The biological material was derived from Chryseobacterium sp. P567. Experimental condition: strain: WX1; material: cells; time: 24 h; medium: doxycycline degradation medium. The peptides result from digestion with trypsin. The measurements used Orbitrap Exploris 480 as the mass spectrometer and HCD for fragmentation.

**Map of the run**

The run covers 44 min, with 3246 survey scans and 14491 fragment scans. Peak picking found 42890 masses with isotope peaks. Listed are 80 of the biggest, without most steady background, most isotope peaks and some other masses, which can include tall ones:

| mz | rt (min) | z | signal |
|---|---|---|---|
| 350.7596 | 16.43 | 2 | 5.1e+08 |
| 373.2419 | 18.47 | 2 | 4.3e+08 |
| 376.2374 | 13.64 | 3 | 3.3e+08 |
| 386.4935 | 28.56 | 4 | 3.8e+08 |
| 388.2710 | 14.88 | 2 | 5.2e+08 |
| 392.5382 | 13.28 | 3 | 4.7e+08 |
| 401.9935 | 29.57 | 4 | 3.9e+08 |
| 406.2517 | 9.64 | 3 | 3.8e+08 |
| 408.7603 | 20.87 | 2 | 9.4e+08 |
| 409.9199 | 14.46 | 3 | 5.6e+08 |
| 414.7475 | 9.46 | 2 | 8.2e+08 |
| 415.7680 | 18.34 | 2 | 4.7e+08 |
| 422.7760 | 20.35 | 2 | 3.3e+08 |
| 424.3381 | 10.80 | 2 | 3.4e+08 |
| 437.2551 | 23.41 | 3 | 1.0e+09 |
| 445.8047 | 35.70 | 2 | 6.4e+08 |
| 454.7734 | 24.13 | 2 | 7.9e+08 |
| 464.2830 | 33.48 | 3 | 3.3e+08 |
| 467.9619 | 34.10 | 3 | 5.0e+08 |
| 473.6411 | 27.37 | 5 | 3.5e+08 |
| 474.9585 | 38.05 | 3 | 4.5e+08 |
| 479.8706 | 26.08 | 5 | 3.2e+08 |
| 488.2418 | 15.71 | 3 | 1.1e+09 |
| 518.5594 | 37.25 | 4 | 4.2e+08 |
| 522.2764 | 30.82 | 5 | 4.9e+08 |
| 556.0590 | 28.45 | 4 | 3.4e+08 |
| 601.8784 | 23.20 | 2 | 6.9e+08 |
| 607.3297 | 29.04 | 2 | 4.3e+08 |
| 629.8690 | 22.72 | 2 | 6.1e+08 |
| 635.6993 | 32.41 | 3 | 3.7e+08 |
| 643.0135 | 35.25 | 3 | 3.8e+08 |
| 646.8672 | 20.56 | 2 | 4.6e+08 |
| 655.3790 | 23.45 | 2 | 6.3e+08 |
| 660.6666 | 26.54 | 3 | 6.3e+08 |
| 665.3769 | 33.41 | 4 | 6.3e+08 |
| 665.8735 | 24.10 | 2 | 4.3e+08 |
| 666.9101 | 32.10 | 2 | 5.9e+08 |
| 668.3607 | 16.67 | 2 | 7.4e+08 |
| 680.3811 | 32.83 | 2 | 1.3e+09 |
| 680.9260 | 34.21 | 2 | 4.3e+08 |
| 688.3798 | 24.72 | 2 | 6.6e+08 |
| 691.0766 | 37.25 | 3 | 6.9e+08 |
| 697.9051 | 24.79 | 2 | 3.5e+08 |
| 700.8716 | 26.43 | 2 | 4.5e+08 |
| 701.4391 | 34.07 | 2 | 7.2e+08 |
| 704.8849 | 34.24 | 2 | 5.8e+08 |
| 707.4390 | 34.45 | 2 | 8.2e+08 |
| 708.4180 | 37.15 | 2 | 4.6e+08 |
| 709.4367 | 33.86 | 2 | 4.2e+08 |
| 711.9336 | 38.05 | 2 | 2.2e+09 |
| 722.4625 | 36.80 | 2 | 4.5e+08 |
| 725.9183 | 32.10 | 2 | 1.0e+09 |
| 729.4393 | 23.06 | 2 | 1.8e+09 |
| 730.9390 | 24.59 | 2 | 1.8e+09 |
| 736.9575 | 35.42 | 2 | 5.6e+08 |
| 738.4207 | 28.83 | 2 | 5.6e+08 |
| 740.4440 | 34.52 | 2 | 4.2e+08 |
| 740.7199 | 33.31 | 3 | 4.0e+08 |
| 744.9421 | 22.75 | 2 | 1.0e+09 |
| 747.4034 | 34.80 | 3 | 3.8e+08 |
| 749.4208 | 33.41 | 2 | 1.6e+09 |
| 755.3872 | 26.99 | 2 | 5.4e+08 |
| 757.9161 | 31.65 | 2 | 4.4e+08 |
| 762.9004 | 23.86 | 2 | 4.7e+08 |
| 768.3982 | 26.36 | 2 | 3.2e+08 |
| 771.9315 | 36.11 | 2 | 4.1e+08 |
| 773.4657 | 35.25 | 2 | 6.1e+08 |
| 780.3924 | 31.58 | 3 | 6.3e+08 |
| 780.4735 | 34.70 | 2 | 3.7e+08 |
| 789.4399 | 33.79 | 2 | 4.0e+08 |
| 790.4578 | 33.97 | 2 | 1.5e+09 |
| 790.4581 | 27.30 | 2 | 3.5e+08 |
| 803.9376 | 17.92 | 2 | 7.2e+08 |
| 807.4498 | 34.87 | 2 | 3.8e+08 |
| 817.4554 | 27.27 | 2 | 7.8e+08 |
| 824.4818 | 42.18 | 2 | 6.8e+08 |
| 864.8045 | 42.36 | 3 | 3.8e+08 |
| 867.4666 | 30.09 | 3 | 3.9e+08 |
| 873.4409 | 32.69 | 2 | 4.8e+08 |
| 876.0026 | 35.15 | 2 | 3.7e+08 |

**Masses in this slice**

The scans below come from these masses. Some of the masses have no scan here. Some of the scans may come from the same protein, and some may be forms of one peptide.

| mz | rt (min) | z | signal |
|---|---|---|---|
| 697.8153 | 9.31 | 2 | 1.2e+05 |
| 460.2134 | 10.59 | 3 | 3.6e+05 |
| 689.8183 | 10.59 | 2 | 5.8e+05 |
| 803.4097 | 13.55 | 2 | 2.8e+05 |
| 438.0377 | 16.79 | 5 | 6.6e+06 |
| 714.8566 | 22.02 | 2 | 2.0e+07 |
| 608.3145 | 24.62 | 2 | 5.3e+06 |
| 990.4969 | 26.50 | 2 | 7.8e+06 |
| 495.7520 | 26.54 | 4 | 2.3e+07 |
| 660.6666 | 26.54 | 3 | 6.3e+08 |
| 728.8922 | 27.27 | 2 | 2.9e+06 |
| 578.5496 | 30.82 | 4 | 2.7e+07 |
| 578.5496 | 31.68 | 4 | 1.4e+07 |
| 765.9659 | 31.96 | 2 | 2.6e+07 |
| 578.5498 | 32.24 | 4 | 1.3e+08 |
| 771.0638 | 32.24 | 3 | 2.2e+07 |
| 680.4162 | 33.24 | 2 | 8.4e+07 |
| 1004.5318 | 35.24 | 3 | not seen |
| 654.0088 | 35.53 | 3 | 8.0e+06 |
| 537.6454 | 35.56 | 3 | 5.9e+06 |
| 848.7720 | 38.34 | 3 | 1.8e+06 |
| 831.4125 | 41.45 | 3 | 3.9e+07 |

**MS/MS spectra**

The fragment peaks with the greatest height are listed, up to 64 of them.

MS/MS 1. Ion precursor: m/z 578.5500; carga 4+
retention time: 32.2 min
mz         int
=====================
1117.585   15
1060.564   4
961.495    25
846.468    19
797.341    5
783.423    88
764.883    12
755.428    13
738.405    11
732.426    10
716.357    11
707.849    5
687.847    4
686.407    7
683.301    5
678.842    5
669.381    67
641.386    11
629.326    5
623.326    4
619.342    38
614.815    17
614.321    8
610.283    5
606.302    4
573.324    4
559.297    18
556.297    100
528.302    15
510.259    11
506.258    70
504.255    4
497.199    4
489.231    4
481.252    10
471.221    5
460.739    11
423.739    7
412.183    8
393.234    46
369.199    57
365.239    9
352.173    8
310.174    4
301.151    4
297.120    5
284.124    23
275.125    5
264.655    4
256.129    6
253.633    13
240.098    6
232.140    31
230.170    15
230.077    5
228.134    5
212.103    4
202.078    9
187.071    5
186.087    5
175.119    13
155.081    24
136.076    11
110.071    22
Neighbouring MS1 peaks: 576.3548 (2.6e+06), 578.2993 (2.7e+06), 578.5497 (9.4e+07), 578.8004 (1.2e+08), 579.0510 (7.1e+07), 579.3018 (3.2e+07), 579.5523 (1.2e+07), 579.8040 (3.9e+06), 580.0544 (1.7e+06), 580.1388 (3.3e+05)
Peptide matches:
  [+229.1629]-YYLNPGEQGVN[+0.9840]NLLHHGR	almost certain
What each peak is: b2 556.297, b4 783.423, y4 506.258, b3 669.381, y3 369.199, b1 393.234, y5 619.342, y2 232.140, y8 961.495, int. PG 155.081, int. PGE 284.124, Imm-H 110.071, y7 846.468, y10^2 559.297, y11-17^2 614.815, a2 528.302, whole tag 230.170, y10 1117.585, y4^2 253.633, a4 755.428, y1 175.119, y14^2 764.883, a3 641.386, y14^3 510.259, y13^2 716.357, Imm-Y 136.076, y8^2 481.252, y6 732.426, a1 365.239, int. PGEQ 412.183, y3-17 352.173, y7^2 423.739, int. GE 187.071, int. N[+0.9840]N 230.077, y13-17^2 707.849, int. LN 228.134, int. QG 186.087, int. HH 275.125, y12-18^2 678.842, y9 1060.564, int. NP 212.103, y4-17 489.231, y5^2 310.174, y12^2 687.847, y11^2 623.326

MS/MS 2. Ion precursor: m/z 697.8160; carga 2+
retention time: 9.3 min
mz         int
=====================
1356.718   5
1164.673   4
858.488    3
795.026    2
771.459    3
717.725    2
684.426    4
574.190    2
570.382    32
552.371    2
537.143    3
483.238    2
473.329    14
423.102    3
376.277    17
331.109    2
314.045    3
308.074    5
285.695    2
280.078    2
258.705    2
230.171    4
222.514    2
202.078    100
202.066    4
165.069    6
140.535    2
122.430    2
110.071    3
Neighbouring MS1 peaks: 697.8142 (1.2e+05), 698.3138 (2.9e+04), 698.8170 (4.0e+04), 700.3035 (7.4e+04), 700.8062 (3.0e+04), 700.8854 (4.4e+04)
Peptide matches:
  M[+15.9949]C[+57.0215]DNSSNPPK[+229.1629]	almost certain
What each peak is: y3 570.382, y1 376.277, y2 473.329, b2 308.074, whole tag 230.171, y4 684.426, y5 771.459, y6 858.488, b3 423.102, b4 537.143, y3-18 552.371, a2 280.078

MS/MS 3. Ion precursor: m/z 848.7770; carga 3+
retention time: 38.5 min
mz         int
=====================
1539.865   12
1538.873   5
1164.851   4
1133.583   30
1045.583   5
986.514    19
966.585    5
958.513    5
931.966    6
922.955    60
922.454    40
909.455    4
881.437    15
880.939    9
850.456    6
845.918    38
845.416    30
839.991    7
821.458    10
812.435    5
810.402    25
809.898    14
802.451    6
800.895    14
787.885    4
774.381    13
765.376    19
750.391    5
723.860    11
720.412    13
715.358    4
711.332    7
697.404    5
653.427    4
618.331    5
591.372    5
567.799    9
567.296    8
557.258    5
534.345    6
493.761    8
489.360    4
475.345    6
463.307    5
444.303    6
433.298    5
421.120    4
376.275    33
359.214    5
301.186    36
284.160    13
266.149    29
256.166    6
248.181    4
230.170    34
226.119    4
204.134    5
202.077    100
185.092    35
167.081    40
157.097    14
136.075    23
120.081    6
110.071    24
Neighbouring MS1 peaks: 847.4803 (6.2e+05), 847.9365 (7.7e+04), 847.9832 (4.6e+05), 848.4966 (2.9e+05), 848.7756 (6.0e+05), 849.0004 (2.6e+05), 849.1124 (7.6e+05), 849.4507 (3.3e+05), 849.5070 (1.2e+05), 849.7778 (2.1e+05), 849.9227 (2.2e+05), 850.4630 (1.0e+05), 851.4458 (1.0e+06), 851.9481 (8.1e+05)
Peptide matches: none found

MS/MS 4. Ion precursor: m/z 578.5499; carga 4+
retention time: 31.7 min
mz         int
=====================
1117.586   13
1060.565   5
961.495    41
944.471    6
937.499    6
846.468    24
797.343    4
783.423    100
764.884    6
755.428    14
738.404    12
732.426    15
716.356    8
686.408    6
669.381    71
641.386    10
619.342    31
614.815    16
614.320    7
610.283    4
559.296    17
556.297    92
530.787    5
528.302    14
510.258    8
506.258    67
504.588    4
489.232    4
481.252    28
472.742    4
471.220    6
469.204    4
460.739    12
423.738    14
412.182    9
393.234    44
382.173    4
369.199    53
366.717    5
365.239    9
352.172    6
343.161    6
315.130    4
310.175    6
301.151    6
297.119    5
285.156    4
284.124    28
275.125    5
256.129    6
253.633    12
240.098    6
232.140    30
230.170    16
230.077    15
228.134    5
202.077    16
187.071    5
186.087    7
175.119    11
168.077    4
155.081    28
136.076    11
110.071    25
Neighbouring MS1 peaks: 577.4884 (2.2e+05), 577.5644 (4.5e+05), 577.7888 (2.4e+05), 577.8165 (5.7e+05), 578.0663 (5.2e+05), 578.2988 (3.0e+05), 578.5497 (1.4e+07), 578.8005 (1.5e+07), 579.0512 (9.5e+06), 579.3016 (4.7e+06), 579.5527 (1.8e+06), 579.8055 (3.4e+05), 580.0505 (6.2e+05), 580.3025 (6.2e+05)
Same precursor as scan 1. Shared peaks include scan 1's y8, y8^2, y9, y10, y10^2, y13^2, y14^2 and y14^3.
Peptide matches:
  [+229.1629]-YYLNPGEQGVN[+0.9840]NLLHHGR	almost certain
What each peak is: b4 783.423, b2 556.297, b3 669.381, y4 506.258, y3 369.199, b1 393.234, y8 961.495, y5 619.342, y2 232.140, y8^2 481.252, int. PGE 284.124, int. PG 155.081, Imm-H 110.071, y7 846.468, y10^2 559.296, y11-17^2 614.815, whole tag 230.170, y6 732.426, int. N[+0.9840]N 230.077, a2 528.302, y7^2 423.738, a4 755.428, y10 1117.586, y4^2 253.633, y1 175.119, Imm-Y 136.076, a3 641.386, a1 365.239, int. PGEQ 412.182, y14^3 510.258, y13^2 716.356, int. QG 186.087, y8-17 944.471, int. N[+0.9840]NL 343.161, y14^2 764.884, y3-17 352.172, b6 937.499, y5^2 310.175, int. GE 187.071, int. HH 275.125, int. GEQ-18 297.119, int. LN 228.134, y6^2 366.717, y9^2 530.787, y9 1060.565, int. QGV 285.156, y8-17^2 472.742, int. GEQ 315.130, y4-17 489.232, int. PGEQG 469.204

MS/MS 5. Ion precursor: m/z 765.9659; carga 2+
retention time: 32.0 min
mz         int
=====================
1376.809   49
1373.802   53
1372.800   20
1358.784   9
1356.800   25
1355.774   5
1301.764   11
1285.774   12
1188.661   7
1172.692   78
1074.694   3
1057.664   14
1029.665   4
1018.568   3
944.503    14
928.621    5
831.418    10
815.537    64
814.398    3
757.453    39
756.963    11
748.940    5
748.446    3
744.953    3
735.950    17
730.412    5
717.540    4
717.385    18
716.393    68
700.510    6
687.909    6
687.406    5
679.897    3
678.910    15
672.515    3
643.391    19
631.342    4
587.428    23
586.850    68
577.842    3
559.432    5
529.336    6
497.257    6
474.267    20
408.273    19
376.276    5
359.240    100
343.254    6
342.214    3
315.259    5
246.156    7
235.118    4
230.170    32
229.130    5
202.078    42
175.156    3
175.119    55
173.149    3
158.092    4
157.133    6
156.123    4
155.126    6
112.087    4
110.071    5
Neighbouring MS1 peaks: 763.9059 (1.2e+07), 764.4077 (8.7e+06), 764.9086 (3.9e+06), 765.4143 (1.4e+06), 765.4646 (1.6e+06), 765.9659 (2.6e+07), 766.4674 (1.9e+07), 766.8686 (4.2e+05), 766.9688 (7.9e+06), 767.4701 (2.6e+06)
Peptide matches:
  [+229.1629]-K[+229.1629]IDLEDIAR	almost certain
What each peak is: y3 359.240, b6 1172.692, b6^2 586.850, y6 716.393, b3 815.537, y1 175.119, prec-17^2 757.453, whole tag 230.170, b8 1356.800, b1 587.428, y4 474.267, b7^2 643.391, b8^2 678.910, y8 944.503, b5 1057.664, b7 1285.774, prec-18^2 756.963, y7 831.418, y2 246.156, b2 700.510, b5^2 529.336, y2-17 229.130, a1 559.432, b4 928.621, y1-17 158.092, a5 1029.665, Imm-R-17 112.087, b6-18^2 577.842, a2 672.515, y7-17 814.398, y3-17 342.214

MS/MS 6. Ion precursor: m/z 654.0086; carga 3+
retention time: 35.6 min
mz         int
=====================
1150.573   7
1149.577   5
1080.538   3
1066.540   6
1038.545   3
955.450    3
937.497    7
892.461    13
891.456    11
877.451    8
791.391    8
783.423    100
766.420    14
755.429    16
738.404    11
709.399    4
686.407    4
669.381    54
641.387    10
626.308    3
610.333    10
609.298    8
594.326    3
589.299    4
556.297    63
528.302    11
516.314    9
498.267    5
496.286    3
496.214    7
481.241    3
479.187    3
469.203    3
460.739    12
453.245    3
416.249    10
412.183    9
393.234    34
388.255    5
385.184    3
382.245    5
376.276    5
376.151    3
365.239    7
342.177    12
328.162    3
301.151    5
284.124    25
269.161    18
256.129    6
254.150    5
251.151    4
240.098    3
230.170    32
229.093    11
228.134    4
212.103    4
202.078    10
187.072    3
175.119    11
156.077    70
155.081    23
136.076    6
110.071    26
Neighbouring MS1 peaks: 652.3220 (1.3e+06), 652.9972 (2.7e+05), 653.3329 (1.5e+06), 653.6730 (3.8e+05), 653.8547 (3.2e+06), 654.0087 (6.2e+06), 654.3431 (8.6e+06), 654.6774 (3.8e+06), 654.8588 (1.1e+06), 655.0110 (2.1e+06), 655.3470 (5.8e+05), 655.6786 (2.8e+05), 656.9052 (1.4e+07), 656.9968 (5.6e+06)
Compared with scan 4, the neutral mass is about 351.17 Da lighter. The peaks in common include that scan's b1, b2, b3, b4 and b6. Moved by the same mass, divided by the ion's charge: that scan's y8 to 610.333 (y5 here), y9 to 709.399 (y6 here), y10 to 766.420 (y7 here), y14^2 to 589.299 (y11^2 here).
Peptide matches:
  [+229.1629]-YYLNPGEQGVNNLLH	almost certain
What each peak is: b4 783.423, y1 156.077, b2 556.297, b3 669.381, b1 393.234, whole tag 230.170, Imm-H 110.071, int. PGE 284.124, int. PG 155.081, y2 269.161, a4 755.429, y7 766.420, int. NNL 342.177, int. NN 229.093, a2 528.302, a3 641.387, y5 610.333, int. PGEQ 412.183, y8-17 877.451, a1 365.239, b6 937.497, Imm-Y 136.076, b7 1066.540, y3 382.245, int. LN 228.134, int. NP 212.103, y11^2 589.299, y2-18 251.151, y6 709.399, int. GVNN 385.184, y4 496.286, y10 1080.538, int. GE 187.072, a7 1038.545, int. VNN 328.162, int. PGEQG 469.203

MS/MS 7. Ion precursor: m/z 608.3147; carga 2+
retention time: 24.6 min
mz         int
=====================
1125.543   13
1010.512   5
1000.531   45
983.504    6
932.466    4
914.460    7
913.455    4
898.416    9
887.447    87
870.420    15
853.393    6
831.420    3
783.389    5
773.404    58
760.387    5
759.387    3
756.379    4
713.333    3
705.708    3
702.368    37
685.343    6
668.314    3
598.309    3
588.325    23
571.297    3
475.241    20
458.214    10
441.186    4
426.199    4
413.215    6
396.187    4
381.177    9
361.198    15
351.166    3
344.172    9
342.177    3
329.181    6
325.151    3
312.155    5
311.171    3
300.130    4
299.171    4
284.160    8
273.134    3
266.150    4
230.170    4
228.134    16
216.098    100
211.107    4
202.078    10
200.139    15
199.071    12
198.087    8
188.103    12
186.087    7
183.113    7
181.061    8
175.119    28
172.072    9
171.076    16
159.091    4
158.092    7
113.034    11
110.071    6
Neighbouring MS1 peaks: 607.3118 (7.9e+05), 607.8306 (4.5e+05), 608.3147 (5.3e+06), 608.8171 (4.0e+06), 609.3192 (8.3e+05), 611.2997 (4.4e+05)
Peptide matches:
  TNLNANLNWR	almost certain
What each peak is: b2 216.098, y7 887.447, y6 773.404, y8 1000.531, y5 702.368, y1 175.119, y4 588.325, y3 475.241, int. NL 228.134, y7-17 870.420, y2 361.198, int. NL-28 200.139, a2 188.103, b2-17 199.071, y3-17 458.214, y2-17 344.172, b2-18 198.087, int. NA 186.087, y1-17 158.092, y5-17 685.343, y8-17 983.504, int. NLNA 413.215, b3 329.181, b3-17 312.155, b4-17 426.199, int. LNA 299.171, int. NAN 300.130, y6-17 756.379, Imm-W 159.091, b3-18 311.171, int. NLN 342.177, y4-17 571.297

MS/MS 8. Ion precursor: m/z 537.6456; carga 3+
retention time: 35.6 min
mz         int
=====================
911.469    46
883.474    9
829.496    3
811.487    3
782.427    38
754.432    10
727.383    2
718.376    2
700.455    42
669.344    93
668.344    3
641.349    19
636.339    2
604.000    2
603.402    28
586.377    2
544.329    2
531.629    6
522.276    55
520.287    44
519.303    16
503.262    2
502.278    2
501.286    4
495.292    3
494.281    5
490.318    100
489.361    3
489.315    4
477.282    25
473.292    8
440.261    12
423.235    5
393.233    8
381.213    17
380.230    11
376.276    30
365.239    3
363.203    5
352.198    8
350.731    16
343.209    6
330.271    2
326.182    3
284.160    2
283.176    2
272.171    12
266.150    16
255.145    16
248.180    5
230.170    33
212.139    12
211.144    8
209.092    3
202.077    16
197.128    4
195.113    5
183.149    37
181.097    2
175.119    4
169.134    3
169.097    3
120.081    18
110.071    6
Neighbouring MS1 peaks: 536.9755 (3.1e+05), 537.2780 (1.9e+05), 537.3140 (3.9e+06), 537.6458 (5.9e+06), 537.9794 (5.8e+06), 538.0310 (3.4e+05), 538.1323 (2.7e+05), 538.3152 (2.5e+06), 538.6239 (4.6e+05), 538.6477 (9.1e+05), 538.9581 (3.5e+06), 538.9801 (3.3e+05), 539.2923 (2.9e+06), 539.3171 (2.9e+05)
Peptide matches:
  [+229.1629]-YEFIEPINK[+229.1629]	almost certain
What each peak is: y2 490.318, b3 669.344, b2 522.276, b5 911.469, y4 700.455, b4 782.427, int. PI-28 183.149, whole tag 230.170, y1 376.276, y3 603.402, a3 641.349, Imm-F 120.081, y4^2 350.731, a4 754.432, a5 883.474, b1 393.233, int. PI 211.144, y2-17 473.292, a2 494.281, y5-18 811.487, a1 365.239, y5 829.496, y3-17 586.377

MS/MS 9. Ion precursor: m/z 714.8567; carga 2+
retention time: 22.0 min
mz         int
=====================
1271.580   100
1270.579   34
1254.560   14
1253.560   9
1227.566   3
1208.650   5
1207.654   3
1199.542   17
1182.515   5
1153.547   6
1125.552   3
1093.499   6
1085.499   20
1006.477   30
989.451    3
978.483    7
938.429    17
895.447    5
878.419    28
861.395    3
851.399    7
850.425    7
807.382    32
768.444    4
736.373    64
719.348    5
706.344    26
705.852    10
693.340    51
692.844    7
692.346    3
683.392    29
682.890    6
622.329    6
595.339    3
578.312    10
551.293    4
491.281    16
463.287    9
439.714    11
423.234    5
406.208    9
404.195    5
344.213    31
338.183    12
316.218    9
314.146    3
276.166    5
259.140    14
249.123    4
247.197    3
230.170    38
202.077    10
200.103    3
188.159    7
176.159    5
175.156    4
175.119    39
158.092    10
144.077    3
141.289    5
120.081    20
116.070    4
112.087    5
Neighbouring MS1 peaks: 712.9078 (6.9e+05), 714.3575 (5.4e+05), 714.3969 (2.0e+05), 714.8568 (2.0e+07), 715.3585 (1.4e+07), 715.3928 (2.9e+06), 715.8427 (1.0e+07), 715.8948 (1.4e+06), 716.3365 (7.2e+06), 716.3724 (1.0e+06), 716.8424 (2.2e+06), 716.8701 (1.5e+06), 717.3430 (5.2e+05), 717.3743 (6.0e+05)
Peptide matches:
  [+229.1629]-NFSDNAQFTR	almost certain
What each peak is: y6 736.373, b4 693.340, y1 175.119, whole tag 230.170, b5 807.382, b1 344.213, b7 1006.477, b6 878.419, prec-17^2 706.344, Imm-F 120.081, y9 1085.499, y8 938.429, b2 491.281, y2-17 259.140, b3 578.312, prec-18^2 705.852, y1-17 158.092, y3-17 406.208, a2 463.287, a1 316.218, a6 850.425, a7 978.483, y7 851.399, b8 1153.547, y5 622.329, y2 276.166, y6-17 719.348, Imm-R-17 112.087, y3 423.234, int. FT 249.123, y4 551.293, a8 1125.552, b7-17 989.451, int. AQ 200.103, int. NAQ 314.146, b6-17 861.395

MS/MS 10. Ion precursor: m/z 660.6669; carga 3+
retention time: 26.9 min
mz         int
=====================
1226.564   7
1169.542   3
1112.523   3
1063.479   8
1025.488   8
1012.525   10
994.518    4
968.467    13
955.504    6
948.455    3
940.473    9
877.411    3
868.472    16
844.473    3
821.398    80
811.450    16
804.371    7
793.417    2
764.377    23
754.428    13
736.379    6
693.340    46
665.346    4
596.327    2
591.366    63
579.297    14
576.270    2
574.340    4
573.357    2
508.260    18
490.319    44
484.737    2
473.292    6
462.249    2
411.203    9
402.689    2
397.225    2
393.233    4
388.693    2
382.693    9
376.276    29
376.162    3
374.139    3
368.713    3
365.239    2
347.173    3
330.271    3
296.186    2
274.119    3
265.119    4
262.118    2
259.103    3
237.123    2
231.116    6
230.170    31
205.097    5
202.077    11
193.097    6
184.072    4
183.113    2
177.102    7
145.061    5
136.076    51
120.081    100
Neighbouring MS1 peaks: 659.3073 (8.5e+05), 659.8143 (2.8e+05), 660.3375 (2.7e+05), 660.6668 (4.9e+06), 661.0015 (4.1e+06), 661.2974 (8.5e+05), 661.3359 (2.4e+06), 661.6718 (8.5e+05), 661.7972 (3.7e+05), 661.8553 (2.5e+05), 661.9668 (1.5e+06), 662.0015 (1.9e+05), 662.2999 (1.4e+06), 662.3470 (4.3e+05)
Peptide matches:
  [+229.1629]-YDANAGFGSGGYTNK[+229.1629]	almost certain
What each peak is: Imm-F 120.081, b6 821.398, y3 591.366, Imm-Y 136.076, b4 693.340, y2 490.319, whole tag 230.170, y1 376.276, b5 764.377, b2 508.260, y6 868.472, y5 811.450, b3 579.297, b7 968.467, y4 754.428, y8 1012.525, a7 940.473, b8 1025.488, b11 1226.564, b6-17 804.371, int. GF-28 177.102, a5 736.379, y7 955.504, y2-17 473.292, int. GF 205.097, int. GS 145.061, b1 393.233, y3-17 574.340, a4 665.346, int. YT 265.119, y8-18 994.518, int. GSGG 259.103, y4-18^2 368.713, b9 1112.523, b10 1169.542, y3-18 573.357, y3^2 296.186, int. GFG 262.118, int. YT-28 237.123, a1 365.239, y5-18^2 397.225

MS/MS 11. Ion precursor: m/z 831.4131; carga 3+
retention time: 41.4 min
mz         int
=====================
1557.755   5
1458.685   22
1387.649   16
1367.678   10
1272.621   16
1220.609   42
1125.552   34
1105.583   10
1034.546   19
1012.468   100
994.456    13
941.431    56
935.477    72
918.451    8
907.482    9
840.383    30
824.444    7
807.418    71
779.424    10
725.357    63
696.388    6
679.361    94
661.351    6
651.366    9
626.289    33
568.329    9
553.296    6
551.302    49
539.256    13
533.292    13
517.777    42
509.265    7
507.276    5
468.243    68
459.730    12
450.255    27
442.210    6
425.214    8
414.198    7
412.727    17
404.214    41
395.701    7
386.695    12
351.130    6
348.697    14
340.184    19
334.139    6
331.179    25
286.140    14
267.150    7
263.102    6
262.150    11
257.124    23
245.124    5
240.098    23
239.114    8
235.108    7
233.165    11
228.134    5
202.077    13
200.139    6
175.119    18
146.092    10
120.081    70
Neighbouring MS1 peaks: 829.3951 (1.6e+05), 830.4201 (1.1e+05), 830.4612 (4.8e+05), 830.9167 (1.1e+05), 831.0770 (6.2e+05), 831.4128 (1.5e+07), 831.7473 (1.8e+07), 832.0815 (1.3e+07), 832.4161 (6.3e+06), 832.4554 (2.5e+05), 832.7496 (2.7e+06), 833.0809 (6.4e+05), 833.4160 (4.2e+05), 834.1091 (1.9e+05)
Peptide matches:
  [+229.1629]-GYTQQQVADFIATDVSNYSR	almost certain
What each peak is: y9 1012.468, b4 679.361, b6 935.477, b5 807.418, Imm-F 120.081, y6 725.357, y8 941.431, b3 551.302, b9 1220.609, y10 1125.552, y5 626.289, y7 840.383, b2 450.255, int. QQ 257.124, y13 1458.685, b7 1034.546, y1 175.119, y11 1272.621, y12 1387.649, int. VAD 286.140, b3-18 533.292, y9-18 994.456, y4 539.256, y2 262.150, b8 1105.583, b10 1367.678, a5 779.424, a4 651.366, a6 907.482, y3 425.214, b6-17 918.451, int. DF-28 235.108, int. QVAD 414.198, int. ADF 334.139, int. QV-28 200.139, b4-18 661.351, int. DF 263.102, y14 1557.755, int. QV 228.134, y2-17 245.124

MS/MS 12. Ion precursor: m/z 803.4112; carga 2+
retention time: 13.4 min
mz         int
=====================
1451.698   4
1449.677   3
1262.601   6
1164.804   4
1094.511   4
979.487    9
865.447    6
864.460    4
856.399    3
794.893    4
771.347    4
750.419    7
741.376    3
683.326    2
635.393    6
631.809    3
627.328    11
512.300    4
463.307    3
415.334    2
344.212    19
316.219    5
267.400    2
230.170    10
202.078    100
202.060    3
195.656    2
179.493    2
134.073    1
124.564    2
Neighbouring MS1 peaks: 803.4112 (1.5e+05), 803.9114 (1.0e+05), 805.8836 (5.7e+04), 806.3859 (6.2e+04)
Peptide matches:
  [+229.1629]-NPAN[+0.9840]NN[+0.9840]DATSK[+229.1629]	highly likely
What each peak is: b1 344.212, b4 627.328, whole tag 230.170, y7 979.487, y5 750.419, y10 1262.601, y4 635.393, y6 865.447, a1 316.219, prec-17^2 794.893, y8 1094.511, b3 512.300, b6 856.399, y2 463.307, y10^2 631.809, b5 741.376

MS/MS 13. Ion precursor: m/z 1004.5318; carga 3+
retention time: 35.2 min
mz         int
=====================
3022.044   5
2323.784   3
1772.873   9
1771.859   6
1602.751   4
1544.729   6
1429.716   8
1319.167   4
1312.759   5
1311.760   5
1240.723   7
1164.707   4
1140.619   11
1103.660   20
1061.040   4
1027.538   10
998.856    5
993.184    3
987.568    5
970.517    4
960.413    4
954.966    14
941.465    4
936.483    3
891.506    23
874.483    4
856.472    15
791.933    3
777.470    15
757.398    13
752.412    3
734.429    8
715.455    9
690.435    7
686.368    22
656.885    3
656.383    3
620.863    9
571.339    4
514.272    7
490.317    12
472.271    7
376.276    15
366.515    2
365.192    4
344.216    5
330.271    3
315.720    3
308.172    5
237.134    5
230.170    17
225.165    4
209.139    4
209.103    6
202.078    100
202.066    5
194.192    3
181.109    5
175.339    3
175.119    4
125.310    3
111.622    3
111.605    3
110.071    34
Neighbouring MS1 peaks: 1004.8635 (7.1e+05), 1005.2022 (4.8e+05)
Peptide matches:
  [+229.1629]-NQVDAVNGLSSDDGVAHVLNSSLNK[+229.1629]	almost certain
What each peak is: Imm-H 110.071, y6 891.506, b4 686.368, y8 1103.660, whole tag 230.170, y5 777.470, b6 856.472, y1 376.276, b17^2 954.966, b5 757.398, y2 490.317, b9 1140.619, b8 1027.538, b16 M+1 1772.873, y9^2 620.863, b12 1429.716, y12^2 734.429, y4 690.435, y9 1240.723, b2 472.271, b13 1544.729, int. AH 209.103, b16 1771.859, prec-17^3 998.856, y7-17 987.568, int. VAH 308.172, y10 M+1 1312.759, y10 1311.760, int. HV 237.134, b1 344.216, int. AH-28 181.109, int. HV-28 209.139, b7 970.517, int. GVAH 365.192, y6-17 874.483, b3 571.339, b19^2 1061.040, y16^2 936.483, y13^2 791.933, y10^2 M+1 656.885, y10^2 656.383

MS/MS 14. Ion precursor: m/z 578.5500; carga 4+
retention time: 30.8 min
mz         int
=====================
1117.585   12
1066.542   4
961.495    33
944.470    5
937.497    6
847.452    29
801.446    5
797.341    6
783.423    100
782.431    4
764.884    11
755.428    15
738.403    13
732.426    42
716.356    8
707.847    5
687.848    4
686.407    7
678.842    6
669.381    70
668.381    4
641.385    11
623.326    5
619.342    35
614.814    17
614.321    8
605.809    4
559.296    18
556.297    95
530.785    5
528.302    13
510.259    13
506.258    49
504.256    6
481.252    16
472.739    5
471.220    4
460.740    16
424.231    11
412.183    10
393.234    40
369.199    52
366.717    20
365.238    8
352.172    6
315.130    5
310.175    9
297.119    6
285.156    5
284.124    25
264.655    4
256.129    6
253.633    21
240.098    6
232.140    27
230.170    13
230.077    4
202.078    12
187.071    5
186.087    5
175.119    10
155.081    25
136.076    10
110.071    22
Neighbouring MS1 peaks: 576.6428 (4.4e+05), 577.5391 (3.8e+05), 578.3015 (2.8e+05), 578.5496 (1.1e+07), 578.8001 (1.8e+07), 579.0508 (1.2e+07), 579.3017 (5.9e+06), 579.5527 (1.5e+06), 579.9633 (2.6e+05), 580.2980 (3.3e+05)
Same precursor as scan 1. A modification may sit on another residue here, which would move the fragments between the two sites. The peaks in common include scan 1's y8^2, y10, y10^2, y11^2, y12^2, y13^2, y14^2 and y14^3.
Peptide matches:
  [+229.1629]-YYLNPGEQGVNN[+0.9840]LLHHGR	almost certain
What each peak is: b4 783.423, b2 556.297, b3 669.381, y3 369.199, y4 506.258, y6 732.426, b1 393.234, y5 619.342, y8 961.495, y7 847.452, y2 232.140, int. PGE 284.124, int. PG 155.081, Imm-H 110.071, y4^2 253.633, y6^2 366.717, y10^2 559.296, y11-17^2 614.814, y8^2 481.252, a4 755.428, whole tag 230.170, a2 528.302, y14^3 510.259, y10 1117.585, a3 641.385, y14^2 764.884, y7^2 424.231, int. PGEQ 412.183, Imm-Y 136.076, y1 175.119, y5^2 310.175, a1 365.238, y13^2 716.356, b6 937.497, int. GEQ-18 297.119, y3-17 352.172, y12-18^2 678.842, y8-17 944.470, int. GE 187.071, int. GEQ 315.130, y11^2 623.326, y8-17^2 472.739, int. QGV 285.156, int. QG 186.087, y13-17^2 707.847, y9^2 530.785, b7 1066.542, y12^2 687.848, int. NN[+0.9840] 230.077

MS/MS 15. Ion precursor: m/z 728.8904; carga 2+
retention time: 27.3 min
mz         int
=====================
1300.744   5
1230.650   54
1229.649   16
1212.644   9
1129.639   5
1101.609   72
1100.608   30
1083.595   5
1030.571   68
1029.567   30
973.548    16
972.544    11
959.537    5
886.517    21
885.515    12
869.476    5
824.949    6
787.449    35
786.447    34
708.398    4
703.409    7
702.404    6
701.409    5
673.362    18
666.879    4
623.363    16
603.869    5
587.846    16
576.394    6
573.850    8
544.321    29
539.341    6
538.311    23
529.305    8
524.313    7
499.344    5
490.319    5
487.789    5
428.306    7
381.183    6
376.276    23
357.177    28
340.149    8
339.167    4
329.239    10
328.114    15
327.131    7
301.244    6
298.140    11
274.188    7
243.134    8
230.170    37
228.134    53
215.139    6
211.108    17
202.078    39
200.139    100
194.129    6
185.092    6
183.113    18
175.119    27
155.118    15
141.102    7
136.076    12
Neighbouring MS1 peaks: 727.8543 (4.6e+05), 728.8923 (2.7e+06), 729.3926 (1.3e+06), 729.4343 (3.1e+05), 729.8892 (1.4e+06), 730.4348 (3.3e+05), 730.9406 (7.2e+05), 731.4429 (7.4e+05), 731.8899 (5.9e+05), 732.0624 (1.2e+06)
Peptide matches: unknown

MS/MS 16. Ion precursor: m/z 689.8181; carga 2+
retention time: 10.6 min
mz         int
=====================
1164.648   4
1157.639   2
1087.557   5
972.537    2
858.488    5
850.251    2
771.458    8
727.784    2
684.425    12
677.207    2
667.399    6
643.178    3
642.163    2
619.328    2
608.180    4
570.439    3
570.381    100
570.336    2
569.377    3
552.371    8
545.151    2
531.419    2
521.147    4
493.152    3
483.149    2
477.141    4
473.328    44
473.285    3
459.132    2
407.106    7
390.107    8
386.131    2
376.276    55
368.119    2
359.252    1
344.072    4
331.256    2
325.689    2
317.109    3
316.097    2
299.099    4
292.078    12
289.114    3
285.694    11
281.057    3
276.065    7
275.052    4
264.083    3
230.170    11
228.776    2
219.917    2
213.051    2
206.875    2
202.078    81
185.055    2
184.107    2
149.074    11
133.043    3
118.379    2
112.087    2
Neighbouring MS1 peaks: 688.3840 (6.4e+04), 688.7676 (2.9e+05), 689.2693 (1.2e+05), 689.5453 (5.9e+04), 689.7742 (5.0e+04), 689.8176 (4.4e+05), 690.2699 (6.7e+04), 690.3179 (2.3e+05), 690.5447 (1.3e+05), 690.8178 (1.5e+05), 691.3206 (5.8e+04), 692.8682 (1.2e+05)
Compared with scan 2, the neutral mass is about 16.00 Da lighter. Shared peaks include scan 2's y1, y2, y3, y4, y5 and y6. Shifted by that mass: that scan's b2 to 292.078, b3 to 407.106, b4 to 521.147.
Peptide matches:
  MC[+57.0215]DNSSNPPK[+229.1629]	almost certain
What each peak is: y3 570.381, y1 376.276, y2 473.328, y4 684.425, b2 292.078, whole tag 230.170, y5 771.458, int. C[+57.0215]DN 390.107, y3-18 552.371, int. C[+57.0215]D 276.065, b3 407.106, y4-17 667.399, y8 1087.557, y6 858.488, b5 608.180, b4 521.147, int. C[+57.0215]DNS 477.141, int. DNS-18 299.099, a2 264.083, Imm-C(cam) 133.043, int. DNS 317.109, int. NSS 289.114, a4 493.152, b6-18 677.207, y7 972.537, y1-17 359.252

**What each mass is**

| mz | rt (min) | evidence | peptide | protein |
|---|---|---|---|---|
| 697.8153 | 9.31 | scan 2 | M[+15.9949]C[+57.0215]DNSSNPPK[+229.1629] | recQ |
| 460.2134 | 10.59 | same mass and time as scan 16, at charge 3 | MC[+57.0215]DNSSNPPK[+229.1629] | recQ |
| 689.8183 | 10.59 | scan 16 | MC[+57.0215]DNSSNPPK[+229.1629] | recQ |
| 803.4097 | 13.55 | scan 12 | [+229.1629]-NPAN[+0.9840]NN[+0.9840]DATSK[+229.1629] | T9SS type A sorting domain-containing protein (A0A411DQD8) |
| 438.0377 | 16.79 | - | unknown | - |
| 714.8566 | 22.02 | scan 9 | [+229.1629]-NFSDNAQFTR | TonB-dependent receptor (A0A411DM21) |
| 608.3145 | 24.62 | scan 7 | TNLNANLNWR | TonB-dependent receptor (A0A411DM21) |
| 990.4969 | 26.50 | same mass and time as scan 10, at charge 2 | [+229.1629]-YDANAGFGSGGYTNK[+229.1629] | Uncharacterized protein (A0A1Z3W4I5) |
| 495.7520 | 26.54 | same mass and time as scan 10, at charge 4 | [+229.1629]-YDANAGFGSGGYTNK[+229.1629] | Uncharacterized protein (A0A1Z3W4I5) |
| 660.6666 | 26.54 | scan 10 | [+229.1629]-YDANAGFGSGGYTNK[+229.1629] | Uncharacterized protein (A0A1Z3W4I5) |
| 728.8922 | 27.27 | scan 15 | unknown | - |
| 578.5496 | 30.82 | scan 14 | [+229.1629]-YYLNPGEQGVNN[+0.9840]LLHHGR | Uncharacterized protein (A0A1Z3W4I5) |
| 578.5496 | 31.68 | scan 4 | [+229.1629]-YYLNPGEQGVN[+0.9840]NLLHHGR | Uncharacterized protein (A0A1Z3W4I5) |
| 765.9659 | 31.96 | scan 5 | [+229.1629]-K[+229.1629]IDLEDIAR | recQ |
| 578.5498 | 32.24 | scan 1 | [+229.1629]-YYLNPGEQGVN[+0.9840]NLLHHGR | Uncharacterized protein (A0A1Z3W4I5) |
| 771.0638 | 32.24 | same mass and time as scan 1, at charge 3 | [+229.1629]-YYLNPGEQGVN[+0.9840]NLLHHGR | Uncharacterized protein (A0A1Z3W4I5) |
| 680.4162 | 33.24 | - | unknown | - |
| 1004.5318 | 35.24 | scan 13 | [+229.1629]-NQVDAVNGLSSDDGVAHVLNSSLNK[+229.1629] | recQ |
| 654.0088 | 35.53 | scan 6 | [+229.1629]-YYLNPGEQGVNNLLH | Uncharacterized protein (A0A1Z3W4I5) |
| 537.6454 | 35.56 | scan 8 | [+229.1629]-YEFIEPINK[+229.1629] | T9SS type A sorting domain-containing protein (A0A411DQD8) |
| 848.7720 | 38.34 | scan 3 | unknown | - |
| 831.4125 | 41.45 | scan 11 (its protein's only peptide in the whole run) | [+229.1629]-GYTQQQVADFIATDVSNYSR | XRE family transcriptional regulator (A0A3G5Z0C9) (rests on one peptide) |

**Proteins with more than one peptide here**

- Scans 1, 4, 6, 10 and 14: 3 peptides of Uncharacterized protein (EG352_11610, A0A1Z3W4I5, Chryseobacterium indologenes). These scans cover residues 93-110 and 158-172 of its 196 residues.
- Scans 2, 5, 13 and 16: 3 peptides of DNA helicase RecQ (recQ, A0A5R9PSX4, Chryseobacterium indologenes). These scans cover residues 75-99, 400-409 and 644-652 of its 734 residues.
- Scans 7 and 9: 2 peptides of TonB-dependent receptor (EU348_09535, A0A411DM21, Chryseobacterium indologenes). These scans cover residues 266-275 and 802-811 of its 860 residues.
- Scans 8 and 12: 2 peptides of T9SS type A sorting domain-containing protein (EU348_15750, A0A411DQD8, Chryseobacterium indologenes). These scans cover residues 135-143 and 324-334 of its 986 residues.